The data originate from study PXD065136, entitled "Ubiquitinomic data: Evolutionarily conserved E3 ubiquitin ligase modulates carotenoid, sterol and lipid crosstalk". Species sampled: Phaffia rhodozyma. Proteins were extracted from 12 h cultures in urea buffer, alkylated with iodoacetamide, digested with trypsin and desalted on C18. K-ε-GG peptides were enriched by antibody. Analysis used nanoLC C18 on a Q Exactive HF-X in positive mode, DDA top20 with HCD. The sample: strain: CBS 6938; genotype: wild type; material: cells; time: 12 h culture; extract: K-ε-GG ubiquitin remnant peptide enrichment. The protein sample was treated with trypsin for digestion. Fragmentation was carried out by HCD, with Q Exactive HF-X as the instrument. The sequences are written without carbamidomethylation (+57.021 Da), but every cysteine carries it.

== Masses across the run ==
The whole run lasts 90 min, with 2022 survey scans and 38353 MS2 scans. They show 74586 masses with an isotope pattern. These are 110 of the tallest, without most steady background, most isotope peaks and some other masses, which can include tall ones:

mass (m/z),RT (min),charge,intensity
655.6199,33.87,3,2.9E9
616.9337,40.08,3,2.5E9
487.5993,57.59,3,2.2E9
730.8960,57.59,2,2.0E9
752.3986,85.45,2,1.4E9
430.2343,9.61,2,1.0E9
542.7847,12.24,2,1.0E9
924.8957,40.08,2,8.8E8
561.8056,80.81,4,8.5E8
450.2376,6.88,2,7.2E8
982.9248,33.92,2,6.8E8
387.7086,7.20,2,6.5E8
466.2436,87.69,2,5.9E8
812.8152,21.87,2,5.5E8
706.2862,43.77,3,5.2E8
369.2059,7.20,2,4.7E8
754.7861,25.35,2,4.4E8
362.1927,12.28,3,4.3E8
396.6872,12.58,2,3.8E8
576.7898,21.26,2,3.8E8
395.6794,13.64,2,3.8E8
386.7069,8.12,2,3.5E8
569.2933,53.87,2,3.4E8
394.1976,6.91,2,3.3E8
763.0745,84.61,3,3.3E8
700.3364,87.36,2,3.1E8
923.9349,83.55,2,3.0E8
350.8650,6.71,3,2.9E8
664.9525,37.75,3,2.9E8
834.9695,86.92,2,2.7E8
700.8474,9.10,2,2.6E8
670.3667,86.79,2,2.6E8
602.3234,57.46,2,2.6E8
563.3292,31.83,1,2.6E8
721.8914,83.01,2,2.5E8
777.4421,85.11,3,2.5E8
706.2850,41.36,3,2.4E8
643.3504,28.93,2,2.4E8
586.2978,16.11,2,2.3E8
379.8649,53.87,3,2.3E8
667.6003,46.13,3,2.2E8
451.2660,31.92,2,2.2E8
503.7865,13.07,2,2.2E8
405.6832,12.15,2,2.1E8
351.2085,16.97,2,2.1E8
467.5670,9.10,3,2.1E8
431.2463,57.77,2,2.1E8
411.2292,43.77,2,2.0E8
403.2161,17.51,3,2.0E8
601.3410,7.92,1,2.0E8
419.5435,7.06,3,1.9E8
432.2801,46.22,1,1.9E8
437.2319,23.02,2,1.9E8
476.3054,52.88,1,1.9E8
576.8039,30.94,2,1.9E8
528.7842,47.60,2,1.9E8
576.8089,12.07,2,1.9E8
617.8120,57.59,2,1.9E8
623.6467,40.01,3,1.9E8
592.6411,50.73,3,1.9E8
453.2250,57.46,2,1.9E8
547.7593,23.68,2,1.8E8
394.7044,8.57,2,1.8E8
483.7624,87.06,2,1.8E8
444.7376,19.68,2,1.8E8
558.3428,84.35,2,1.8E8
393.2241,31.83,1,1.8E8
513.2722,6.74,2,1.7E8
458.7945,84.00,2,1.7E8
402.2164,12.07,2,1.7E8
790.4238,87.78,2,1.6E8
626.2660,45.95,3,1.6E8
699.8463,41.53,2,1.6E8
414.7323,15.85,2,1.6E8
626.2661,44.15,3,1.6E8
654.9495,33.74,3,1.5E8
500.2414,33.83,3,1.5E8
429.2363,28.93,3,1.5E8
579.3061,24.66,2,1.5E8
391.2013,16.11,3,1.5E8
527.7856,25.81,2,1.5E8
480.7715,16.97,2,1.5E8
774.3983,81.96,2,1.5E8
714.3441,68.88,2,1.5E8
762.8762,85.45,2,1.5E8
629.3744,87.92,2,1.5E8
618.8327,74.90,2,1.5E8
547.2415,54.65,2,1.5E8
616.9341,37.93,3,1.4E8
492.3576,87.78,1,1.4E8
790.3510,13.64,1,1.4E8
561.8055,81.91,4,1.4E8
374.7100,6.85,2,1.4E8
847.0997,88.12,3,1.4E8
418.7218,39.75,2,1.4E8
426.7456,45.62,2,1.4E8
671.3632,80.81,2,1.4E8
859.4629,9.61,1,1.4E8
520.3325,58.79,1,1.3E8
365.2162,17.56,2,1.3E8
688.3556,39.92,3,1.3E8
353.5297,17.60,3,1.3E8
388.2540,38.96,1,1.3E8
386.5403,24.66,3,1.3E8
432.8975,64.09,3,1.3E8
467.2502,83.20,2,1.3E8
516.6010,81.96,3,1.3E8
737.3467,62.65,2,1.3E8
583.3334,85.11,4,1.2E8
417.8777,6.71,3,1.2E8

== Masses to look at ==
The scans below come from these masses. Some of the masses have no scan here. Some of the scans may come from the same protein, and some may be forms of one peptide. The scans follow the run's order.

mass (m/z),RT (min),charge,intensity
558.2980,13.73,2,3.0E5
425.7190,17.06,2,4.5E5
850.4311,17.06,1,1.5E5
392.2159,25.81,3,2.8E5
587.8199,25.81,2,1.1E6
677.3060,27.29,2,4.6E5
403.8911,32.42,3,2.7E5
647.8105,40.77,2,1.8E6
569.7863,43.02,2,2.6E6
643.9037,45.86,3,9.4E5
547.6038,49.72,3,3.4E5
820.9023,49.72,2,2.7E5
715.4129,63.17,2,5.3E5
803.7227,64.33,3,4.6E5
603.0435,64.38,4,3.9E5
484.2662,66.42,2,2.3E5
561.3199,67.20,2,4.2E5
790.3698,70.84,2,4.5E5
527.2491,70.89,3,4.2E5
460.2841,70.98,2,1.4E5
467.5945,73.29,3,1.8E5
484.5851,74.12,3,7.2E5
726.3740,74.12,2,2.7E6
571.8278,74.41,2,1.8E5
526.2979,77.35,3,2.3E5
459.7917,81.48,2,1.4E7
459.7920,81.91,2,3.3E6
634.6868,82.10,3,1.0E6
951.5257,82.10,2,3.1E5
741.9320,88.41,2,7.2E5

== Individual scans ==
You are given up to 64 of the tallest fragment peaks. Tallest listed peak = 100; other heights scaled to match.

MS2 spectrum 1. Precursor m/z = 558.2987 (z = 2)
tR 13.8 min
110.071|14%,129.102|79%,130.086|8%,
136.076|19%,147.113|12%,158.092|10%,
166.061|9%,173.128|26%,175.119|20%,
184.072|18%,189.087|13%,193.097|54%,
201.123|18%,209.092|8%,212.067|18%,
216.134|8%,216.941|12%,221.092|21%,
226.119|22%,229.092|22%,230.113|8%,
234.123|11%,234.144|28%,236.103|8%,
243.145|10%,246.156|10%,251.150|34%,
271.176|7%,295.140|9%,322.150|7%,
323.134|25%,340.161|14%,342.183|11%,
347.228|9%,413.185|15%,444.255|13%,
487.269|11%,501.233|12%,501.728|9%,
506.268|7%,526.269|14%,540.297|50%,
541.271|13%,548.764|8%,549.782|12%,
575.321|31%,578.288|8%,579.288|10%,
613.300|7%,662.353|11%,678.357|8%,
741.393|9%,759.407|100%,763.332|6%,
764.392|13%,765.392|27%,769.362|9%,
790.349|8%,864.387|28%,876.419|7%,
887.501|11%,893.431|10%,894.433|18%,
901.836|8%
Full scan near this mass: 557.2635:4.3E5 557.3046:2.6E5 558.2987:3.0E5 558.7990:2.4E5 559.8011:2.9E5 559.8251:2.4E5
Proposed peptide: NNKPSPMISK
P(correct): 99%
Runners-up: none
Source protein: Ribonucleoside-diphosphate reductase (A0A0F7SUZ5, Phaffia rhodozyma)
Peak identities: 129.10 y1-H2O, 130.09 y1-NH3, 147.11 y1, 212.07 b2-NH3, 216.13 y2-H2O, 229.09 b2, 234.14 y2, 340.16 b3-NH3, 342.18 internal-PMI, 347.23 y3, 413.19 internal-PSPM, 444.26 y8^2, 526.27 internal-PSPMI, 541.27 b5, 549.78 p-NH3^2, 575.32 y5, 613.30 internal-PSPMIS, 662.35 y6, 741.39 y7-H2O, 759.41 y7, 769.36 b7, 887.50 y8

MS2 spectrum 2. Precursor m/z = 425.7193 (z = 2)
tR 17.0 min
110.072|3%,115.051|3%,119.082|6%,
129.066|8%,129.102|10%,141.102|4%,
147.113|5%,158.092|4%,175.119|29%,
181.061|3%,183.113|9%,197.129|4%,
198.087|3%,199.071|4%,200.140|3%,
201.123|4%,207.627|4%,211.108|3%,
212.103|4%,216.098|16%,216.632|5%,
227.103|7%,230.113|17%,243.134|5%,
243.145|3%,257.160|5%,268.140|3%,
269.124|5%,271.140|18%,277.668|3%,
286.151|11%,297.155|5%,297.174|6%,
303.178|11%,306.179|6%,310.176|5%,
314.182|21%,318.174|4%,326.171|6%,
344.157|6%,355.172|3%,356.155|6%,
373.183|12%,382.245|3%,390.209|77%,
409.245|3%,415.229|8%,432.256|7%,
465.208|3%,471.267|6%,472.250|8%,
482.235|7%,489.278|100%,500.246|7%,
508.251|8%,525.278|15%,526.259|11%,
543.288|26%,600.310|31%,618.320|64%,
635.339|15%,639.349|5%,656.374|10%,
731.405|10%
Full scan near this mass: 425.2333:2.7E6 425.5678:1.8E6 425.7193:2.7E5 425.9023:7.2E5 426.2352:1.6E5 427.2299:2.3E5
Proposed peptide: TNPEVYK
P(correct): 90%
Runners-up: none
Source protein: Delta(24(24(1)))-sterol reductase (ERG4, A0A6M9QAV7, Phaffia rhodozyma)
Peak identities: 129.10 y1-H2O, 147.11 y1, 198.09 b2-H2O, 199.07 b2-NH3, 216.10 b2, 310.18 y2, 318.17 y5^2, 409.25 y3, 635.34 y5

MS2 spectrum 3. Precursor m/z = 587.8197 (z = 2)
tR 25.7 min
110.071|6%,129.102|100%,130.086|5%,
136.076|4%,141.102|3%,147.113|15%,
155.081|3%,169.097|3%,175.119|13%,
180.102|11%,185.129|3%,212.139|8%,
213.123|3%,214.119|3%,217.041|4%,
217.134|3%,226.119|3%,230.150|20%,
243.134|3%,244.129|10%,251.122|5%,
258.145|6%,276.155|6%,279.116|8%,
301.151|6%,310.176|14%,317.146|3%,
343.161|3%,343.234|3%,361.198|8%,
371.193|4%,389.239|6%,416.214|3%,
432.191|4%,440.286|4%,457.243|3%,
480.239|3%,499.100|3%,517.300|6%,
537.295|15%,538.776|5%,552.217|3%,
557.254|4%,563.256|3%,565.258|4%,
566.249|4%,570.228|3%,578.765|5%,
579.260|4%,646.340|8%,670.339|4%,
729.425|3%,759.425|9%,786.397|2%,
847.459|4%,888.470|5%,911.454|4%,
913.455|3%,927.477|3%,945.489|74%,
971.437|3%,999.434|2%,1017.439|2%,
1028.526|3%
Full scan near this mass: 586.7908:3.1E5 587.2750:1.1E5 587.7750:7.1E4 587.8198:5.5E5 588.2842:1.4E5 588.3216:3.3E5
Proposed peptide: TKGEIEQLEK
P(correct): 99%
Runners-up: none
Source protein: Endoplasmic reticulum transmembrane protein (A0A0F7SX87, Phaffia rhodozyma)
Peak identities: 129.10 y1-H2O, 130.09 y1-NH3, 147.11 y1, 212.14 b2-H2O, 213.12 b2-NH3, 230.15 b2, 258.15 y2-H2O, 276.16 y2, 371.19 internal-IEQ, 389.24 y3, 416.21 b4, 517.30 y4, 537.30 y9^2, 646.34 y5, 759.43 y6, 786.40 b7, 888.47 y7, 927.48 y8-H2O, 945.49 y8, 1028.53 b9

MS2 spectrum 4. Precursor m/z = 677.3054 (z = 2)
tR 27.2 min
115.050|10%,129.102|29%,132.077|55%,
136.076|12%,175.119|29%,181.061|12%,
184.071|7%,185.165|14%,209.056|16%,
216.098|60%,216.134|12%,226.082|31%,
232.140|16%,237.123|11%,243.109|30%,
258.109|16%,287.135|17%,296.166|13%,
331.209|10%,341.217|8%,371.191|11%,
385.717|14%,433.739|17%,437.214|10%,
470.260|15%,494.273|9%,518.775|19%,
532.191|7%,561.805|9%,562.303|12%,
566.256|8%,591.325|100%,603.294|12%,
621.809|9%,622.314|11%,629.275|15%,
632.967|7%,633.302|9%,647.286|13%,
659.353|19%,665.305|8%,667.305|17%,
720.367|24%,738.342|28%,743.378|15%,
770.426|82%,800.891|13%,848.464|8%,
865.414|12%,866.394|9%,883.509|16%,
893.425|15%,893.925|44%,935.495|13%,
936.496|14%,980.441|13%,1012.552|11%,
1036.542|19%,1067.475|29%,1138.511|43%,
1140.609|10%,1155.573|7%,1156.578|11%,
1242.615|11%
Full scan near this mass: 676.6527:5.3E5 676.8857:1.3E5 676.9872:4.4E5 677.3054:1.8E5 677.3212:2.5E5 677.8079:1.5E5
Proposed peptide: SQASNQATEFDR
P(correct): 99%
Runners-up: none
Source protein: Endoplasmic reticulum transmembrane protein (A0A0F7SX87, Phaffia rhodozyma)
Peak identities: 175.12 y1, 216.10 b2, 287.14 b3, 437.21 y3, 566.26 y4, 667.31 y5, 738.34 y6, 866.39 y7, 980.44 y8, 1067.48 y9, 1138.51 y10

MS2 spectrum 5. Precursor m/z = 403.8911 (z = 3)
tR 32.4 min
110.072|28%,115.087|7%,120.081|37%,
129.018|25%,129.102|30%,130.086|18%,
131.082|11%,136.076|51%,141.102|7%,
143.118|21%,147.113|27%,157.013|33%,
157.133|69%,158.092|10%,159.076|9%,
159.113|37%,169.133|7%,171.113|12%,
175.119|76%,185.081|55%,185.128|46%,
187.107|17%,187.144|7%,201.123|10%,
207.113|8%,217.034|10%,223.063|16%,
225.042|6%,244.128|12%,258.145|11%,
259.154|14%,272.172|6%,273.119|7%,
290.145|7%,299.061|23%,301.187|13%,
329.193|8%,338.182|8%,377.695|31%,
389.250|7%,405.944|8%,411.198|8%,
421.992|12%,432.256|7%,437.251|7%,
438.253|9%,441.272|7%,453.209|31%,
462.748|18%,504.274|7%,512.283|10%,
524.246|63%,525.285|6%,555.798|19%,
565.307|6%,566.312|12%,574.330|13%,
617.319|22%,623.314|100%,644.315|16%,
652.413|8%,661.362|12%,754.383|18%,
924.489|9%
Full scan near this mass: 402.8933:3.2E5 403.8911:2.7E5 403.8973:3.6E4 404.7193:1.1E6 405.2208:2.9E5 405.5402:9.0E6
Proposed peptide: VSVGIHGANVEK
P(correct): 99%
Runners-up: none
Source protein: Ribonucleoside-diphosphate reductase (A0A0F7SUZ5, Phaffia rhodozyma)
Peak identities: 110.07 imm H, 129.10 y1-H2O, 130.09 y1-NH3, 147.11 y1, 159.11 a2, 187.11 b2, 244.13 internal-SVG, 258.15 y2-H2O, 377.70 y7^2, 462.75 y9^2, 512.28 y10^2, 555.80 y11^2, 617.32 y6, 754.38 y7, 924.49 y9

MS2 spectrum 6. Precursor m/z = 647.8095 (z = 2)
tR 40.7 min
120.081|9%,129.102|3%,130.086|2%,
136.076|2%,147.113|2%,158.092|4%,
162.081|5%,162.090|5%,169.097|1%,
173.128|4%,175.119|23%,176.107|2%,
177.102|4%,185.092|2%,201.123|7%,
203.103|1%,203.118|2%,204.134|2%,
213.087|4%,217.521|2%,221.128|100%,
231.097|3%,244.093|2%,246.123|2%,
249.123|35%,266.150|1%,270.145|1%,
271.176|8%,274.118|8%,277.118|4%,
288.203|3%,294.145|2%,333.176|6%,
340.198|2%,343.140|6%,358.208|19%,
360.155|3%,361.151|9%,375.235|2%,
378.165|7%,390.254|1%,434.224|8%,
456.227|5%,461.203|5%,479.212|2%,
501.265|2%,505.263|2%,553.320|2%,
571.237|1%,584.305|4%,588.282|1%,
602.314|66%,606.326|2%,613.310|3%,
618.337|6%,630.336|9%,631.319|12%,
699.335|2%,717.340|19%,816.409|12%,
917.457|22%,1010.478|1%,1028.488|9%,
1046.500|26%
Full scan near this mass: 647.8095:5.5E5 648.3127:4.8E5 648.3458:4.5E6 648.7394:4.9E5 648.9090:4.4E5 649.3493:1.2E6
Proposed peptide: TFETVDPATGEK
P(correct): 99%
Runners-up: none
Source protein: Nad-aldehyde dehydrogenase (A0A0F7SIW8, Phaffia rhodozyma)
Peak identities: 120.08 imm F, 129.10 y1-H2O, 130.09 y1-NH3, 147.11 y1, 169.10 internal-PA, 173.13 internal-TV-CO, 185.09 internal-DP-CO, 201.12 internal-TV, 203.10 internal-ET-CO, 213.09 internal-DP, 221.13 a2, 231.10 internal-ET, 249.12 b2, 270.15 internal-PAT, 277.12 internal-FE, 333.18 y3, 360.16 b3-H2O, 378.17 b3, 434.22 y4, 461.20 b4-H2O, 479.21 b4, 505.26 y5, 584.31 y6-H2O, 588.28 y11-H2O^2, 602.31 y6, 699.34 y7-H2O, 717.34 y7, 816.41 y8, 917.46 y9, 1028.49 y10-H2O, 1046.50 y10

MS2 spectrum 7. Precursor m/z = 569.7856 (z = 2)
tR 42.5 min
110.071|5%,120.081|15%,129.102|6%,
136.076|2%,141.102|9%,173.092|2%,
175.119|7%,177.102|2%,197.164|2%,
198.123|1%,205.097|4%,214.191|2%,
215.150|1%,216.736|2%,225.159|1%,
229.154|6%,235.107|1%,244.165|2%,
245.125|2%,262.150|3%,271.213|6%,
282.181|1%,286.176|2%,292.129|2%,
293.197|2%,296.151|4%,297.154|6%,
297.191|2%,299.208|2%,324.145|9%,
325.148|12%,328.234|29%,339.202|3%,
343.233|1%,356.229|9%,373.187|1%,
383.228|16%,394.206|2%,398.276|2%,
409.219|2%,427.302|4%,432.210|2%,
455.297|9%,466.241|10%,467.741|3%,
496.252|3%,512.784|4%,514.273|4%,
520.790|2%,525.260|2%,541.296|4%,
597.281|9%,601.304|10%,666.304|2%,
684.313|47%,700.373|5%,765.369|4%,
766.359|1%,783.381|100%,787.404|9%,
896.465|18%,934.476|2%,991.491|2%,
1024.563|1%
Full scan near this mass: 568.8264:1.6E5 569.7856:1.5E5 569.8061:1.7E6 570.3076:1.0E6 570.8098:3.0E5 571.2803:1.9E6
Proposed peptide: FGFSVSHTTR
P(correct): 99%
Runners-up: none
Source protein: Guanylate kinase (A0A0F7SMX5, Phaffia rhodozyma)
Peak identities: 110.07 imm H, 120.08 imm F, 175.12 y1, 177.10 a2, 205.10 b2, 394.21 y7^2, 432.21 b8^2, 467.74 y8^2, 496.25 y9^2, 514.27 y4, 601.30 y5, 700.37 y6, 787.40 y7, 934.48 y8, 991.49 y9

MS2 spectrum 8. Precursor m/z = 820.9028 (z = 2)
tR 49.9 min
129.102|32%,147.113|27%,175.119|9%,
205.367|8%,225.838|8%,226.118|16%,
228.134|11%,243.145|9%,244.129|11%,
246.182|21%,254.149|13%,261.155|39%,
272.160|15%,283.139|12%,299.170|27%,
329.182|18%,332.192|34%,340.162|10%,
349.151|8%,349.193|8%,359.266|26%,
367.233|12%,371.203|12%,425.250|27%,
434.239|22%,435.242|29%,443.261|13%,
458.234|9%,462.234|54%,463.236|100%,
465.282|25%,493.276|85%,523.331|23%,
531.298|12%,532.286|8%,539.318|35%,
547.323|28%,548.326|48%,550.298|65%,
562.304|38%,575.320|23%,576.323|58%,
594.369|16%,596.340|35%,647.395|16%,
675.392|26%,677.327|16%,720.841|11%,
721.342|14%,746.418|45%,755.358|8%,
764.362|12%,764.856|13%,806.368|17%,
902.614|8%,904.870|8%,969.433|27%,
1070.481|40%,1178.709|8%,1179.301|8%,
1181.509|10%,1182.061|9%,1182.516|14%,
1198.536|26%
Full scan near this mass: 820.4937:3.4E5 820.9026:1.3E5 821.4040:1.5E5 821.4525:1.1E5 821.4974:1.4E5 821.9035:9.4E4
Proposed peptide: ISK(gg)QTYEDVMANK
P(correct): 99%
Runners-up: none
Source protein: Ribonucleoside-diphosphate reductase (A0A0F7SUZ5, Phaffia rhodozyma)
Peak identities: 129.10 y1-H2O, 147.11 y1, 243.15 y2-H2O, 244.13 y2-NH3, 261.16 y2, 332.19 y3, 425.25 b3-H2O, 443.26 b3, 458.23 internal-SK(gg)Q, 463.24 y4, 562.30 y5, 677.33 y6, 720.84 y11^2, 721.34 y11^2 isotope, 755.36 y12-H2O^2, 764.36 y12^2, 764.86 y12^2 isotope, 806.37 y7, 969.43 y8, 1070.48 y9, 1181.51 y10-NH3, 1182.52 y10-NH3 isotope, 1198.54 y10

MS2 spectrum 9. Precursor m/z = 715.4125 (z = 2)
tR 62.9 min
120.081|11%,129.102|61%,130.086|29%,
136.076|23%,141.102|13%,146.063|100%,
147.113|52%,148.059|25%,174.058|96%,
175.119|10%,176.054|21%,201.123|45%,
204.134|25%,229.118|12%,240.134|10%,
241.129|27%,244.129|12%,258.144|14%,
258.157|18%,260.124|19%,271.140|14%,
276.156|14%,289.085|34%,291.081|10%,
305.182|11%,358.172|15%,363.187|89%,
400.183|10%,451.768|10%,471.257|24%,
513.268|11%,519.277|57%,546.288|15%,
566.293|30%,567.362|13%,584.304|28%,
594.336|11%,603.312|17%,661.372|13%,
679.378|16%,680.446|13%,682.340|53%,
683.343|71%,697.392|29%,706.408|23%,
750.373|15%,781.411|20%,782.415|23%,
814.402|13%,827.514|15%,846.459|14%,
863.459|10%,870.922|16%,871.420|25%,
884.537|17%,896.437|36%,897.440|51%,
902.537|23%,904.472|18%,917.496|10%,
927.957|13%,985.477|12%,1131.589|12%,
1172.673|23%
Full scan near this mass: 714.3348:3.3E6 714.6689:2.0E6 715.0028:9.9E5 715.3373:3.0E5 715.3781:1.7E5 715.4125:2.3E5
Proposed peptide: TRPLVLFGPSGTGK
P(correct): 99%
Runners-up: none
Source protein: Guanylate kinase (A0A0F7SMX5, Phaffia rhodozyma)
Peak identities: 120.08 imm F, 129.10 y1-H2O, 130.09 y1-NH3, 147.11 y1, 204.13 y2, 241.13 b2-NH3, 258.16 b2, 305.18 y3, 400.18 internal-PSGTG, 546.29 y6, 567.36 b5, 603.31 y7, 680.45 b6, 706.41 p-H2O^2, 750.37 y8, 827.51 b7, 863.46 y9, 884.54 b8, 1172.67 y12

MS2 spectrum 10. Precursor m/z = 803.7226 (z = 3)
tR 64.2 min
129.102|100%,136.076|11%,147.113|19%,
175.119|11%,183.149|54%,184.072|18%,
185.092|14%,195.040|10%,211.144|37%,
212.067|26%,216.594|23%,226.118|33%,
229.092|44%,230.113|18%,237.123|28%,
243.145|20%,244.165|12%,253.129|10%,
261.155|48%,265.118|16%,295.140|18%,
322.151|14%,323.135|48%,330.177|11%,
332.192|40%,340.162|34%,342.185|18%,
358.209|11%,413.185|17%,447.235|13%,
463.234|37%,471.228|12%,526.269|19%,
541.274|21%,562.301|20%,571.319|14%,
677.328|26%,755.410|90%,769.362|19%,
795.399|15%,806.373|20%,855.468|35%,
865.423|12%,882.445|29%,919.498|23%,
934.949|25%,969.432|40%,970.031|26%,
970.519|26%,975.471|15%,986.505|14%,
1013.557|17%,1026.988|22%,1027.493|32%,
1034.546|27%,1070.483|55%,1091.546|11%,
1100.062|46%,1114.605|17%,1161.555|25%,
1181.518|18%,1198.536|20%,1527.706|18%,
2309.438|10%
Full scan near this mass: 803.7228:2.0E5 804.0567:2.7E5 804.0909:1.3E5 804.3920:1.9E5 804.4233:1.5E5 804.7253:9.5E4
Compared with scan 8, this peptide measures about 768.35 Da heavier. Shared peaks include that scan's y3, y4, y5, y6, y7, y8, y9 and y10.
Proposed peptide: NNKPSPMISK(gg)QTYEDVMANK
P(correct): 99%
Runners-up: none
Source protein: Ribonucleoside-diphosphate reductase (A0A0F7SUZ5, Phaffia rhodozyma)
Peak identities: 129.10 y1-H2O, 136.08 imm Y, 147.11 y1, 212.07 b2-NH3, 229.09 b2, 243.15 y2-H2O, 261.16 y2, 332.19 y3, 340.16 b3-NH3, 342.19 internal-PMI, 413.19 internal-PSPM, 463.23 y4, 526.27 internal-PSPMI, 541.27 b5, 562.30 y5, 677.33 y6, 769.36 b7, 806.37 y7, 865.42 b8-NH3, 882.45 b8, 934.95 y15^2, 969.43 y8, 1026.99 y17^2, 1027.49 y17^2 isotope, 1070.48 y9, 1181.52 y10-NH3, 1198.54 y10, 1527.71 y12
Likely co-fragmented peptide: TYTQTTDLINVNPK/2 at m/z 804.42, with 244.17 y2, 265.12 b2, 358.21 y3, 571.32 y5, 1013.56 y9, 1114.61 y10

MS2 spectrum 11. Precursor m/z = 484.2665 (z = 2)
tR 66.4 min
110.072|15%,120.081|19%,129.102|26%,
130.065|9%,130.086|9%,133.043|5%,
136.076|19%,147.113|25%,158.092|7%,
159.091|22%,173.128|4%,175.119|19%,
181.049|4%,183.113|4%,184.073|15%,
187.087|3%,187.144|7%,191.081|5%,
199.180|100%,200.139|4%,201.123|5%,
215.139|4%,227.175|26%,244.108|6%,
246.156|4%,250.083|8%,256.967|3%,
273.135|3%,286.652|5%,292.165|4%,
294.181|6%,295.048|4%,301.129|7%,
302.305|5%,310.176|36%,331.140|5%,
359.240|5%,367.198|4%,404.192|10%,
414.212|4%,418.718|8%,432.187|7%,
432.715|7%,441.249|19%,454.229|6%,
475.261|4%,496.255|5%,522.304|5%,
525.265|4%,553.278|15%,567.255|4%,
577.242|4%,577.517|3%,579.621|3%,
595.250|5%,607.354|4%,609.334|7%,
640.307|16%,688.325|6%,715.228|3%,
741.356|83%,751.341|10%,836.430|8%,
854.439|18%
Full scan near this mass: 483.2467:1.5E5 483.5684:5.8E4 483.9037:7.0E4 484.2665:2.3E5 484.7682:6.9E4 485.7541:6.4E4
Proposed peptide: LLTSGWYK
P(correct): 99%
Runners-up: none
Source protein: Delta(24(24(1)))-sterol reductase (ERG4, A0A6M9QAV7, Phaffia rhodozyma)
Peak identities: 129.10 y1-H2O, 130.09 y1-NH3, 136.08 imm Y, 147.11 y1, 159.09 imm W, 187.14 internal-LT-CO, 199.18 a2, 215.14 internal-LT, 227.18 b2, 244.11 internal-GW, 292.17 y2-H2O, 310.18 y2, 331.14 internal-SGW, 418.72 y7-H2O^2, 432.19 internal-TSGW, 475.26 p-H2O^2, 496.26 y3, 553.28 y4, 640.31 y5, 741.36 y6, 836.43 y7-H2O, 854.44 y7
Likely co-fragmented peptide: HYLWNQSYIAR/3 at m/z 484.25, with 175.12 y1, 246.16 y2, 301.13 b2, 359.24 y3, 414.21 b3, 522.30 y4, 609.33 y5

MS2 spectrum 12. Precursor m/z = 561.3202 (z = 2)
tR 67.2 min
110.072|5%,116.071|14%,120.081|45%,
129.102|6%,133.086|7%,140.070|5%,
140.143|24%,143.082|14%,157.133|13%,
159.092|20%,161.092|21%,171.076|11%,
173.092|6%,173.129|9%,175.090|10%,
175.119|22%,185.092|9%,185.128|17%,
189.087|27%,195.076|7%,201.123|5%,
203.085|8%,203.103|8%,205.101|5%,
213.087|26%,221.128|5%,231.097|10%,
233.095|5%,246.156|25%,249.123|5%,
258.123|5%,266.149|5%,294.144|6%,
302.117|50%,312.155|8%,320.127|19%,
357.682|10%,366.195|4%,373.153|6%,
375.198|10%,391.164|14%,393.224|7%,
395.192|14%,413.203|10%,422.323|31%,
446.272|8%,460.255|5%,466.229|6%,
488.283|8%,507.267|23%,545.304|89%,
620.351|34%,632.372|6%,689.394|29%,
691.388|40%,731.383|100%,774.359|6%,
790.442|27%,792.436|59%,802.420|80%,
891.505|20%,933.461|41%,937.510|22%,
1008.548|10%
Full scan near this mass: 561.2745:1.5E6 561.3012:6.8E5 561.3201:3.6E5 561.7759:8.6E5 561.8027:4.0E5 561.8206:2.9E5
Proposed peptide: IAFTGSVITGR
P(correct): 99%
Runners-up: none
Source protein: Nad-aldehyde dehydrogenase (A0A0F7SIW8, Phaffia rhodozyma)
Peak identities: 120.08 imm F, 157.13 a2, 175.12 y1, 185.13 b2, 446.27 y4, 460.26 y9-H2O^2, 632.37 y6, 689.39 y7, 790.44 y8, 937.51 y9, 1008.55 y10
Likely co-fragmented peptide: ETVTALNAFR/2 at m/z 561.30, with 231.10 b2, 393.22 y3, 507.27 y4, 620.35 y5, 691.39 y6, 792.44 y7, 891.51 y8

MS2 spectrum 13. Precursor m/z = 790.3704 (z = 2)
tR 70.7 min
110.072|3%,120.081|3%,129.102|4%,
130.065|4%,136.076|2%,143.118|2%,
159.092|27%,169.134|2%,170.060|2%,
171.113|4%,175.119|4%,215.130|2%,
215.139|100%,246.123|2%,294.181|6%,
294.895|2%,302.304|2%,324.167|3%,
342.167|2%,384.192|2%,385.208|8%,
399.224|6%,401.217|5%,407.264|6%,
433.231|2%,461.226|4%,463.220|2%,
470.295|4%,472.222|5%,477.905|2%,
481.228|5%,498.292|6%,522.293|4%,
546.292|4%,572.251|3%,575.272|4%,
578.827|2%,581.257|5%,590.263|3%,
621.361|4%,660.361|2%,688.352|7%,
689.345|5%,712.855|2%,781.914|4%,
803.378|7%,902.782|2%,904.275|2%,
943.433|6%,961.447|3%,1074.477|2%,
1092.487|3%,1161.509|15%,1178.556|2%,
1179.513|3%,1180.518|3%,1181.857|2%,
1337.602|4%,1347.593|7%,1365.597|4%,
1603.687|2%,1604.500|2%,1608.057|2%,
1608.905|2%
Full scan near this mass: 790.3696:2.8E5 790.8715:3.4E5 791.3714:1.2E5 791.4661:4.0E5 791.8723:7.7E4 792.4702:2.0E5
Proposed peptide: SVHHNIDGTMSWPV
P(correct): 99%
Runners-up: none
Source protein: Nad-aldehyde dehydrogenase (A0A0F7SIW8, Phaffia rhodozyma)
Peak identities: 110.07 imm H, 159.09 imm W, 215.14 y2, 324.17 b3, 401.22 y3, 433.23 a4, 461.23 b4, 472.22 b9-H2O^2, 481.23 b9^2, 575.27 b5, 581.26 b11-H2O^2, 590.26 b11^2, 660.36 a6, 688.35 b6, 803.38 b7, 943.43 b9-H2O, 961.45 b9, 1074.48 b10-H2O, 1092.49 b10, 1161.51 b11-H2O, 1179.51 b11, 1180.52 b11 isotope, 1337.60 a12, 1347.59 b12-H2O, 1365.60 b12

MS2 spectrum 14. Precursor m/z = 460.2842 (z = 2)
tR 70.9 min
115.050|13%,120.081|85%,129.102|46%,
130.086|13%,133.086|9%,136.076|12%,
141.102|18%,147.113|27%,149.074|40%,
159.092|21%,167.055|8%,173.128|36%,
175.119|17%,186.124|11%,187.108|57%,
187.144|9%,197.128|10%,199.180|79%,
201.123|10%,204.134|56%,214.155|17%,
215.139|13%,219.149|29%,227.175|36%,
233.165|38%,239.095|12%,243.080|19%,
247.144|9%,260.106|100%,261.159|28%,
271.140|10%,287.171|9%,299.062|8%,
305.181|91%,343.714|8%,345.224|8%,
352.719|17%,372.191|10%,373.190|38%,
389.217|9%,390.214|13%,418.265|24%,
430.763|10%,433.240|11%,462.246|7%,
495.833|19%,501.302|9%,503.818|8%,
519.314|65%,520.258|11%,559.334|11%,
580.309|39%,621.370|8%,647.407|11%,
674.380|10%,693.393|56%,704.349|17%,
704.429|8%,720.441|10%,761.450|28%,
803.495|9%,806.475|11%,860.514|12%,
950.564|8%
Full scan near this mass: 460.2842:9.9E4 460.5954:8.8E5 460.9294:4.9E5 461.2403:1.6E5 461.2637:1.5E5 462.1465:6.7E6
Proposed peptide: LLIFQTGK
P(correct): 99%
Runners-up: none
Source protein: Uncharacterized protein (A0A0F7SJ24, Phaffia rhodozyma)
Peak identities: 120.08 imm F, 129.10 y1-H2O, 130.09 y1-NH3, 147.11 y1, 186.12 y2-H2O, 187.11 y2-NH3, 199.18 a2, 204.13 y2, 227.18 b2, 287.17 y3-H2O, 305.18 y3, 389.22 internal-IFQ, 433.24 y4, 580.31 y5, 693.39 y6, 806.48 y7

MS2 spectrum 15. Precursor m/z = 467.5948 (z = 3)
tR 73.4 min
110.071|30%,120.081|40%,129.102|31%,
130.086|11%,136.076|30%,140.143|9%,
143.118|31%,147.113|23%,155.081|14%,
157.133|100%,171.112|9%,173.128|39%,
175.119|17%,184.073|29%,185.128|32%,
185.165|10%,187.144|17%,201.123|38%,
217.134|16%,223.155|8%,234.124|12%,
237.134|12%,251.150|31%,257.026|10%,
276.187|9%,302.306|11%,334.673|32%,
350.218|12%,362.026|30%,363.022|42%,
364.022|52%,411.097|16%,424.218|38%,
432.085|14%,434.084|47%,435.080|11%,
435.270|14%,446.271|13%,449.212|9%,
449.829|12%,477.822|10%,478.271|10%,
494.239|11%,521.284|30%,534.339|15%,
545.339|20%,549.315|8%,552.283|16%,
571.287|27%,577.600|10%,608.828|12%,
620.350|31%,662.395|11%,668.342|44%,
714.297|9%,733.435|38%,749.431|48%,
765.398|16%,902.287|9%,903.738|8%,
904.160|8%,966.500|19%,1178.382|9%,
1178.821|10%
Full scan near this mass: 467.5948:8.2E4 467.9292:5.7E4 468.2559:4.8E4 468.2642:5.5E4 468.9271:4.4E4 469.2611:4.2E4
Proposed peptide: ALLHVQAPFGGYK
P(correct): 99%
Runners-up: none
Source protein: Nad-aldehyde dehydrogenase (A0A0F7SIW8, Phaffia rhodozyma)
Peak identities: 110.07 imm H, 120.08 imm F, 129.10 y1-H2O, 130.09 y1-NH3, 136.08 imm Y, 147.11 y1, 157.13 a2, 185.13 b2, 334.67 y6^2, 350.22 internal-LHV, 424.22 y4, 435.27 b4, 534.34 b5, 552.28 y10^2, 571.29 y5, 608.83 y11^2, 662.40 b6, 668.34 y6, 733.44 b7, 966.50 y9

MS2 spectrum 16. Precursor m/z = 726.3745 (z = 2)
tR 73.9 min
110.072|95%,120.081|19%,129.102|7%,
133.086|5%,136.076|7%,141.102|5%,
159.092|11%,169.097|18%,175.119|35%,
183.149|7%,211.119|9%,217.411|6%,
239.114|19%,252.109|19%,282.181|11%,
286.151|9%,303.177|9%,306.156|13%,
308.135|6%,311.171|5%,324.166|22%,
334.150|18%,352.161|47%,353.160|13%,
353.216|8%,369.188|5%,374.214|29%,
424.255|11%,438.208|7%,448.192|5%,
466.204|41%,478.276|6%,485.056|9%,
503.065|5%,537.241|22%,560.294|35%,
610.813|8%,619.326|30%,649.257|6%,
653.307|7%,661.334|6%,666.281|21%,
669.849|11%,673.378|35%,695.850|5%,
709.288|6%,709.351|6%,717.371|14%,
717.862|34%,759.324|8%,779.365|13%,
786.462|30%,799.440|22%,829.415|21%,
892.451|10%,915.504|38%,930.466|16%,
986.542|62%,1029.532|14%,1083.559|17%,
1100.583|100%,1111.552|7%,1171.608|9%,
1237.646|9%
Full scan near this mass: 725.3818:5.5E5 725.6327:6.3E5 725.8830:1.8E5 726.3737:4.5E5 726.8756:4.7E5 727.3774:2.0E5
Proposed peptide: (ac)-ATHNAEILWAQR
P(correct): 99%
Runners-up: none
Source protein: HSP90 co-chaperone p23 (A0A0F7SJU3, Phaffia rhodozyma)
Peak identities: 110.07 imm H, 159.09 imm W, 175.12 y1, 211.12 internal-TH-CO, 239.11 internal-TH, 252.11 internal-HN, 286.15 y2-NH3, 303.18 y2, 324.17 a3, 334.15 b3-H2O, 352.16 b3, 374.21 y3, 438.21 a4, 448.19 b4-H2O, 466.20 b4, 537.24 b5, 560.29 y4, 610.81 y10-NH3^2, 619.33 y10^2, 649.26 b6-NH3, 661.33 y11-NH3^2, 666.28 b6, 669.85 y11^2, 673.38 y5, 717.37 p-H2O^2, 717.86 p-NH3^2, 779.37 b7, 786.46 y6, 892.45 b8, 915.50 y7, 986.54 y8, 1083.56 y9-NH3, 1100.58 y9, 1237.65 y10

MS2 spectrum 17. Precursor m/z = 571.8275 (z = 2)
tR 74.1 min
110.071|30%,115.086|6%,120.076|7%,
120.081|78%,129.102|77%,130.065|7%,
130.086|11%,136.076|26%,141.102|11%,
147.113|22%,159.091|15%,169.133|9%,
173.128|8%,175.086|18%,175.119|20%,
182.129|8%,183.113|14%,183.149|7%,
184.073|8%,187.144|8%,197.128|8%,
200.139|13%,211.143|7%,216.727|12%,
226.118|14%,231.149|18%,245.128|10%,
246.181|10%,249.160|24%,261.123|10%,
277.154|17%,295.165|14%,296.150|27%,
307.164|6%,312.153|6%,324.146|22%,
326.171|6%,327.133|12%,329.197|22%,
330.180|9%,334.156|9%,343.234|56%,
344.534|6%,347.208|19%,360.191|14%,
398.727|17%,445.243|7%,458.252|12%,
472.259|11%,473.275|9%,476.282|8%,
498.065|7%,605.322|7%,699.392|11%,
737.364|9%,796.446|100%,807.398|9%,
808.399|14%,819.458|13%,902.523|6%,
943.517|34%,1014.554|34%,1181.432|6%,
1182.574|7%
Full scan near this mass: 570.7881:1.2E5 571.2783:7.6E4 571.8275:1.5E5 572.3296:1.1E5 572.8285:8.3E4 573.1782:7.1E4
Proposed peptide: KAFPQLPWR
P(correct): 99%
Runners-up: none
Source protein: Delta(24(24(1)))-sterol reductase (ERG4, A0A6M9QAV7, Phaffia rhodozyma)
Peak identities: 120.08 imm F, 159.09 imm W, 175.12 y1, 182.13 b2-H2O, 183.11 b2-NH3, 200.14 b2, 329.20 b3-H2O, 330.18 b3-NH3, 347.21 b3, 398.73 y6^2, 458.25 y3, 472.26 y7^2, 699.39 y5, 796.45 y6, 943.52 y7, 1014.55 y8

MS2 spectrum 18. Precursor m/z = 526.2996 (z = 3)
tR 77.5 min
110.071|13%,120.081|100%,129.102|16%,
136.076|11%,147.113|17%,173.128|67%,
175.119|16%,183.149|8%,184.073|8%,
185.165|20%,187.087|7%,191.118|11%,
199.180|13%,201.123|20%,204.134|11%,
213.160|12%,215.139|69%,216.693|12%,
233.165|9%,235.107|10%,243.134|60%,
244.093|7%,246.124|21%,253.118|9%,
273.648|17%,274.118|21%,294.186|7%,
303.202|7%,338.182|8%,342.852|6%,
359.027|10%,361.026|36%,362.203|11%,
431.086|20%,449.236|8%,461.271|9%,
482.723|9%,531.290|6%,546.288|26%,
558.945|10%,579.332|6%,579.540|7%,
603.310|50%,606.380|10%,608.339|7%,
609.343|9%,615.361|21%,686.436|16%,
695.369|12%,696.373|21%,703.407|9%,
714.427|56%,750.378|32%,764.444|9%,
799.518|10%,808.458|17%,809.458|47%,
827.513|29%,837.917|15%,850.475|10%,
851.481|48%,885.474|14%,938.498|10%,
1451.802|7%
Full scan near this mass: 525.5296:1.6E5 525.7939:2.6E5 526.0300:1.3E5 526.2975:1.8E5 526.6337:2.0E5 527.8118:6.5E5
Against scan 9, the neutral mass is about 147.07 Da heavier. Shared peaks include scan 9's y1, y2, y6, y7 and y8. Shifted by that mass: that scan's b5 to 714.43 (b6 here), b6 to 827.51 (b7 here).
Proposed peptide: FTRPLVLFGPSGTGK
P(correct): 99%
Runners-up: none
Source protein: Guanylate kinase (A0A0F7SMX5, Phaffia rhodozyma)
Peak identities: 120.08 imm F, 129.10 y1-H2O, 147.11 y1, 204.13 y2, 273.65 y6^2, 362.20 y4, 449.24 y5, 546.29 y6, 603.31 y7, 615.36 b5, 686.44 a6, 714.43 b6, 750.38 y8, 799.52 a7, 827.51 b7

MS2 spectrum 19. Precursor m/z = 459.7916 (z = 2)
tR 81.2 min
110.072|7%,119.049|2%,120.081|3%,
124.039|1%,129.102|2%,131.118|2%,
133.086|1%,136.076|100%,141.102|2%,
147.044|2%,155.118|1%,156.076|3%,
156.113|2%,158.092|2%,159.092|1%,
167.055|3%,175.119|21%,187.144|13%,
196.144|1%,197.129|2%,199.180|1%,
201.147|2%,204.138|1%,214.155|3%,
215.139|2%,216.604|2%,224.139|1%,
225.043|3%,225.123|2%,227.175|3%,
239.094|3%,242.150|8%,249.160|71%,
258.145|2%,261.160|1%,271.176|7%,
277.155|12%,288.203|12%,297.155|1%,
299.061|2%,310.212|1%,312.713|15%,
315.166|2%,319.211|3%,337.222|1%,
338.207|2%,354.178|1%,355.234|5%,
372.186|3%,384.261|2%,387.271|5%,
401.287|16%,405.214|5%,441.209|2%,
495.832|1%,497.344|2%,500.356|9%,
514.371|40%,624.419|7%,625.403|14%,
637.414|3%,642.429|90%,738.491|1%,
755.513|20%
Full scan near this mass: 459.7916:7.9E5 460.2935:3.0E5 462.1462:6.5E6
Proposed peptide: YLQLILR
P(correct): 75%
Runners-up: YLQLLIR (prob. 25%)
The I/L forms fit the peaks equally well.
Source protein: HSP90 co-chaperone p23 (A0A0F7SJU3, Phaffia rhodozyma)
Peak identities for the leading candidate: 136.08 imm Y, 158.09 y1-NH3, 175.12 y1, 199.18 internal-LI-CO, 214.16 internal-LQ-CO, 227.18 internal-LI, 242.15 internal-LQ, 249.16 a2, 271.18 y2-NH3, 277.16 b2, 288.20 y2, 355.23 internal-LQL, 384.26 y3-NH3, 401.29 y3, 405.21 b3, 497.34 y4-NH3, 514.37 y4, 625.40 y5-NH3, 642.43 y5, 738.49 y6-NH3, 755.51 y6

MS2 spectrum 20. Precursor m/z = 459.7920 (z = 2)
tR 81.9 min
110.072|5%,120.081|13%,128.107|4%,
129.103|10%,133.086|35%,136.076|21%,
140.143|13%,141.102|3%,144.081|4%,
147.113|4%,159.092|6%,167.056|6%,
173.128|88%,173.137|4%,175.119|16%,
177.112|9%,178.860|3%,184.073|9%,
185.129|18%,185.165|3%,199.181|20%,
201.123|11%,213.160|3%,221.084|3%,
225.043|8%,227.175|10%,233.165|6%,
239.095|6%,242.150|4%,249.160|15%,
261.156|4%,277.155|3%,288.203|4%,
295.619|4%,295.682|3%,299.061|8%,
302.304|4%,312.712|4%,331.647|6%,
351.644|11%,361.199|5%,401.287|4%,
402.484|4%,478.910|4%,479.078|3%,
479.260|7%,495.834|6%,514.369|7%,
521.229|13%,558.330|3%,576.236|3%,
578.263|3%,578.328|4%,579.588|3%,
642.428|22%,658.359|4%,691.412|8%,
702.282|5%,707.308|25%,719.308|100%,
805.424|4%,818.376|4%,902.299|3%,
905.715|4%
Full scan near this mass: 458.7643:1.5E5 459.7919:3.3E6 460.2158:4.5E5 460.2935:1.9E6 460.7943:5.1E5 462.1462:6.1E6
Proposed peptide: YLQLILR
P(correct): 65%
Runners-up: YLQLLIR (prob. 25%)
The I/L forms fit the peaks equally well.
Source protein: HSP90 co-chaperone p23 (A0A0F7SJU3, Phaffia rhodozyma)
Peak identities for the leading candidate: 136.08 imm Y, 175.12 y1, 249.16 a2, 277.16 b2, 288.20 y2, 401.29 y3, 514.37 y4, 642.43 y5

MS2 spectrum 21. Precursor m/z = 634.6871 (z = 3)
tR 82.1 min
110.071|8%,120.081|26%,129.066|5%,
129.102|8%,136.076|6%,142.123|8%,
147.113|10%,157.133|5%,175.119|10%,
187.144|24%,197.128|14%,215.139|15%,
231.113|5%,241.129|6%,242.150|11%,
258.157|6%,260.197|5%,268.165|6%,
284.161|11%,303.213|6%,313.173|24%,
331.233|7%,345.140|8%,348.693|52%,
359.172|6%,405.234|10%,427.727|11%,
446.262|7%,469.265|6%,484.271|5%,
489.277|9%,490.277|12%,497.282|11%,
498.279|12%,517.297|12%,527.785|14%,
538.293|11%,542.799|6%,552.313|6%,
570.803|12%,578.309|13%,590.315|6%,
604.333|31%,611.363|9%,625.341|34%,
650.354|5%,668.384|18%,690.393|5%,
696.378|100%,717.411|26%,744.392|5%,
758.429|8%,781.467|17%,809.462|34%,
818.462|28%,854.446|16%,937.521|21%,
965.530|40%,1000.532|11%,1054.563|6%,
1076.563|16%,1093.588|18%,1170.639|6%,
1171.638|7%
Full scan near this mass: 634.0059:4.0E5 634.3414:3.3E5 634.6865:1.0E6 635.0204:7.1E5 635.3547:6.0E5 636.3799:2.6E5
Proposed peptide: TRPAAQAIQFTLSADAIK
P(correct): 99%
Runners-up: none
Source protein: Ribonucleoside-diphosphate reductase (A0A0F7SUZ5, Phaffia rhodozyma)
Peak identities: 120.08 imm F, 129.10 y1-H2O, 147.11 y1, 187.14 internal-TL-CO, 197.13 internal-TL-H2O, 215.14 internal-TL, 241.13 b2-NH3, 242.15 internal-IQ, 258.16 b2, 260.20 y2, 313.17 b6^2, 331.23 y3, 345.14 internal-SADA, 348.69 b7^2, 405.23 b8^2, 446.26 y4, 469.27 b9^2, 497.28 b5, 517.30 y5, 538.29 y10-H2O^2, 542.80 b10^2, 552.31 internal-PAAQAI, 604.33 y6, 625.34 b6, 668.38 a7, 696.38 b7, 717.41 y7, 781.47 a8, 809.46 b8, 818.46 y8, 937.52 b9, 965.53 y9, 1076.56 y10-NH3, 1093.59 y10

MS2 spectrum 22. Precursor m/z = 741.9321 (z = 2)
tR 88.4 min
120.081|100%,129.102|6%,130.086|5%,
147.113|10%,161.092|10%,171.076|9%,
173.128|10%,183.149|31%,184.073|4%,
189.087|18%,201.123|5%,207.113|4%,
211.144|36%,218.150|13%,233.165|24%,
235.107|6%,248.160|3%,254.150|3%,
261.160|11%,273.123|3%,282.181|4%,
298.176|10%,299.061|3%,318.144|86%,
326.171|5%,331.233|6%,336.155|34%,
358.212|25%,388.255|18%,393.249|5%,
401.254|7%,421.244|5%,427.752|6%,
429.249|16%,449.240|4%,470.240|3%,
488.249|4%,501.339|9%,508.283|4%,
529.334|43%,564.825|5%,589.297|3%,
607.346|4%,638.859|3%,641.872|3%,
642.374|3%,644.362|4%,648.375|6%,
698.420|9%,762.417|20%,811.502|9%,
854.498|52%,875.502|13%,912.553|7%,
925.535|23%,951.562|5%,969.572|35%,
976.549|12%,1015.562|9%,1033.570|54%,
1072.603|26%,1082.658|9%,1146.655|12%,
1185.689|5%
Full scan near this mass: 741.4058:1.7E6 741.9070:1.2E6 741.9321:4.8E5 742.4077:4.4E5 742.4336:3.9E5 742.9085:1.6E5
Proposed peptide: SLPLFAPIDPALTK
P(correct): 99%
Runners-up: none
Source protein: HSP90 co-chaperone p23 (A0A0F7SJU3, Phaffia rhodozyma)
Peak identities: 120.08 imm F, 129.10 y1-H2O, 130.09 y1-NH3, 147.11 y1, 173.13 a2, 201.12 b2, 248.16 y2, 282.18 internal-API, 298.18 b3, 326.17 internal-PID, 358.21 internal-PLF, 393.25 b4-H2O, 427.75 y8^2, 429.25 internal-PLFA, 529.33 y5, 607.35 internal-PIDPAL, 641.87 y12^2, 642.37 y12^2 isotope, 644.36 y6, 698.42 y13^2, 854.50 y8, 925.54 y9, 1033.57 b10-H2O, 1072.60 y10, 1185.69 y11

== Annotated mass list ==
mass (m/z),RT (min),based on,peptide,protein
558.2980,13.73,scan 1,NNKPSPMISK,Ribonucleoside-diphosphate reductase (A0A0F7SUZ5)
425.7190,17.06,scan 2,TNPEVYK,ERG4
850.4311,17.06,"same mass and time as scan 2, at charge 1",TNPEVYK,ERG4
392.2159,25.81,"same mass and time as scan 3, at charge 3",TKGEIEQLEK,Endoplasmic reticulum transmembrane protein (A0A0F7SX87)
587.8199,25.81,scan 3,TKGEIEQLEK,Endoplasmic reticulum transmembrane protein (A0A0F7SX87)
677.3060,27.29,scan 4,SQASNQATEFDR,Endoplasmic reticulum transmembrane protein (A0A0F7SX87)
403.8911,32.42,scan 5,VSVGIHGANVEK,Ribonucleoside-diphosphate reductase (A0A0F7SUZ5)
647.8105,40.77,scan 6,TFETVDPATGEK,Nad-aldehyde dehydrogenase (A0A0F7SIW8)
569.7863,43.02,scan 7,FGFSVSHTTR,Guanylate kinase (A0A0F7SMX5)
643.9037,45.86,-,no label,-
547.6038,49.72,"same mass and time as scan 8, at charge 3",ISK(gg)QTYEDVMANK,Ribonucleoside-diphosphate reductase (A0A0F7SUZ5)
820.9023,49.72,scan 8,ISK(gg)QTYEDVMANK,Ribonucleoside-diphosphate reductase (A0A0F7SUZ5)
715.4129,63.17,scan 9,TRPLVLFGPSGTGK,Guanylate kinase (A0A0F7SMX5)
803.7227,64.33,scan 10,NNKPSPMISK(gg)QTYEDVMANK,Ribonucleoside-diphosphate reductase (A0A0F7SUZ5)
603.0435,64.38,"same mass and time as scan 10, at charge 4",NNKPSPMISK(gg)QTYEDVMANK,Ribonucleoside-diphosphate reductase (A0A0F7SUZ5)
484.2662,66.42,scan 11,LLTSGWYK,ERG4
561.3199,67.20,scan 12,IAFTGSVITGR,Nad-aldehyde dehydrogenase (A0A0F7SIW8)
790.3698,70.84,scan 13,SVHHNIDGTMSWPV,Nad-aldehyde dehydrogenase (A0A0F7SIW8)
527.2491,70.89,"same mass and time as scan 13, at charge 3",SVHHNIDGTMSWPV,Nad-aldehyde dehydrogenase (A0A0F7SIW8)
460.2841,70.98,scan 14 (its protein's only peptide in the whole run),LLIFQTGK,Uncharacterized protein (A0A0F7SJ24) (rests on one peptide)
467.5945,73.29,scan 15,ALLHVQAPFGGYK,Nad-aldehyde dehydrogenase (A0A0F7SIW8)
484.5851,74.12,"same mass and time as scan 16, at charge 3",(ac)-ATHNAEILWAQR,HSP90 co-chaperone p23 (A0A0F7SJU3)
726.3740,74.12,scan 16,(ac)-ATHNAEILWAQR,HSP90 co-chaperone p23 (A0A0F7SJU3)
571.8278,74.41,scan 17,KAFPQLPWR,ERG4
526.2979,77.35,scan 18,FTRPLVLFGPSGTGK,Guanylate kinase (A0A0F7SMX5)
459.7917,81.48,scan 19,YLQLILR (I or L uncertain),HSP90 co-chaperone p23 (A0A0F7SJU3)
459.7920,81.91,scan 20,YLQLILR (I or L uncertain),HSP90 co-chaperone p23 (A0A0F7SJU3)
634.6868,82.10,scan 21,TRPAAQAIQFTLSADAIK,Ribonucleoside-diphosphate reductase (A0A0F7SUZ5)
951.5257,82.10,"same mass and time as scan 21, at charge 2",TRPAAQAIQFTLSADAIK,Ribonucleoside-diphosphate reductase (A0A0F7SUZ5)
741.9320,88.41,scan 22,SLPLFAPIDPALTK,HSP90 co-chaperone p23 (A0A0F7SJU3)

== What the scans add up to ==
- Scans 1, 5, 8, 10 and 21: 5 peptides of Ribonucleoside-diphosphate reductase (A0A0F7SUZ5, Phaffia rhodozyma). These scans cover residues 109-128, 174-185 and 740-757 of its 892 residues.
- Scans 2, 11 and 17: 3 peptides of Delta(24(24(1)))-sterol reductase (ERG4, A0A6M9QAV7, Phaffia rhodozyma). These scans cover residues 332-338, 380-388 and 404-411 of its 485 residues.
- Scans 3 and 4: 2 peptides of Endoplasmic reticulum transmembrane protein (A0A0F7SX87, Phaffia rhodozyma). These scans cover residues 147-156 and 177-188 of its 205 residues.
- Scans 6, 12, 13 and 15: 4 peptides of Nad-aldehyde dehydrogenase (A0A0F7SIW8, Phaffia rhodozyma). These scans cover residues 37-48, 242-252, 459-471 and 492-505 of its 505 residues.
- Scans 7, 9 and 18: 3 peptides of Guanylate kinase (A0A0F7SMX5, Phaffia rhodozyma). These scans cover residues 14-28 and 43-52 of its 217 residues.
- Scans 16, 19, 20 and 22: 3 peptides of HSP90 co-chaperone p23 (A0A0F7SJU3, Phaffia rhodozyma). These scans cover residues 2-13, 67-80 and 87-93 of its 243 residues.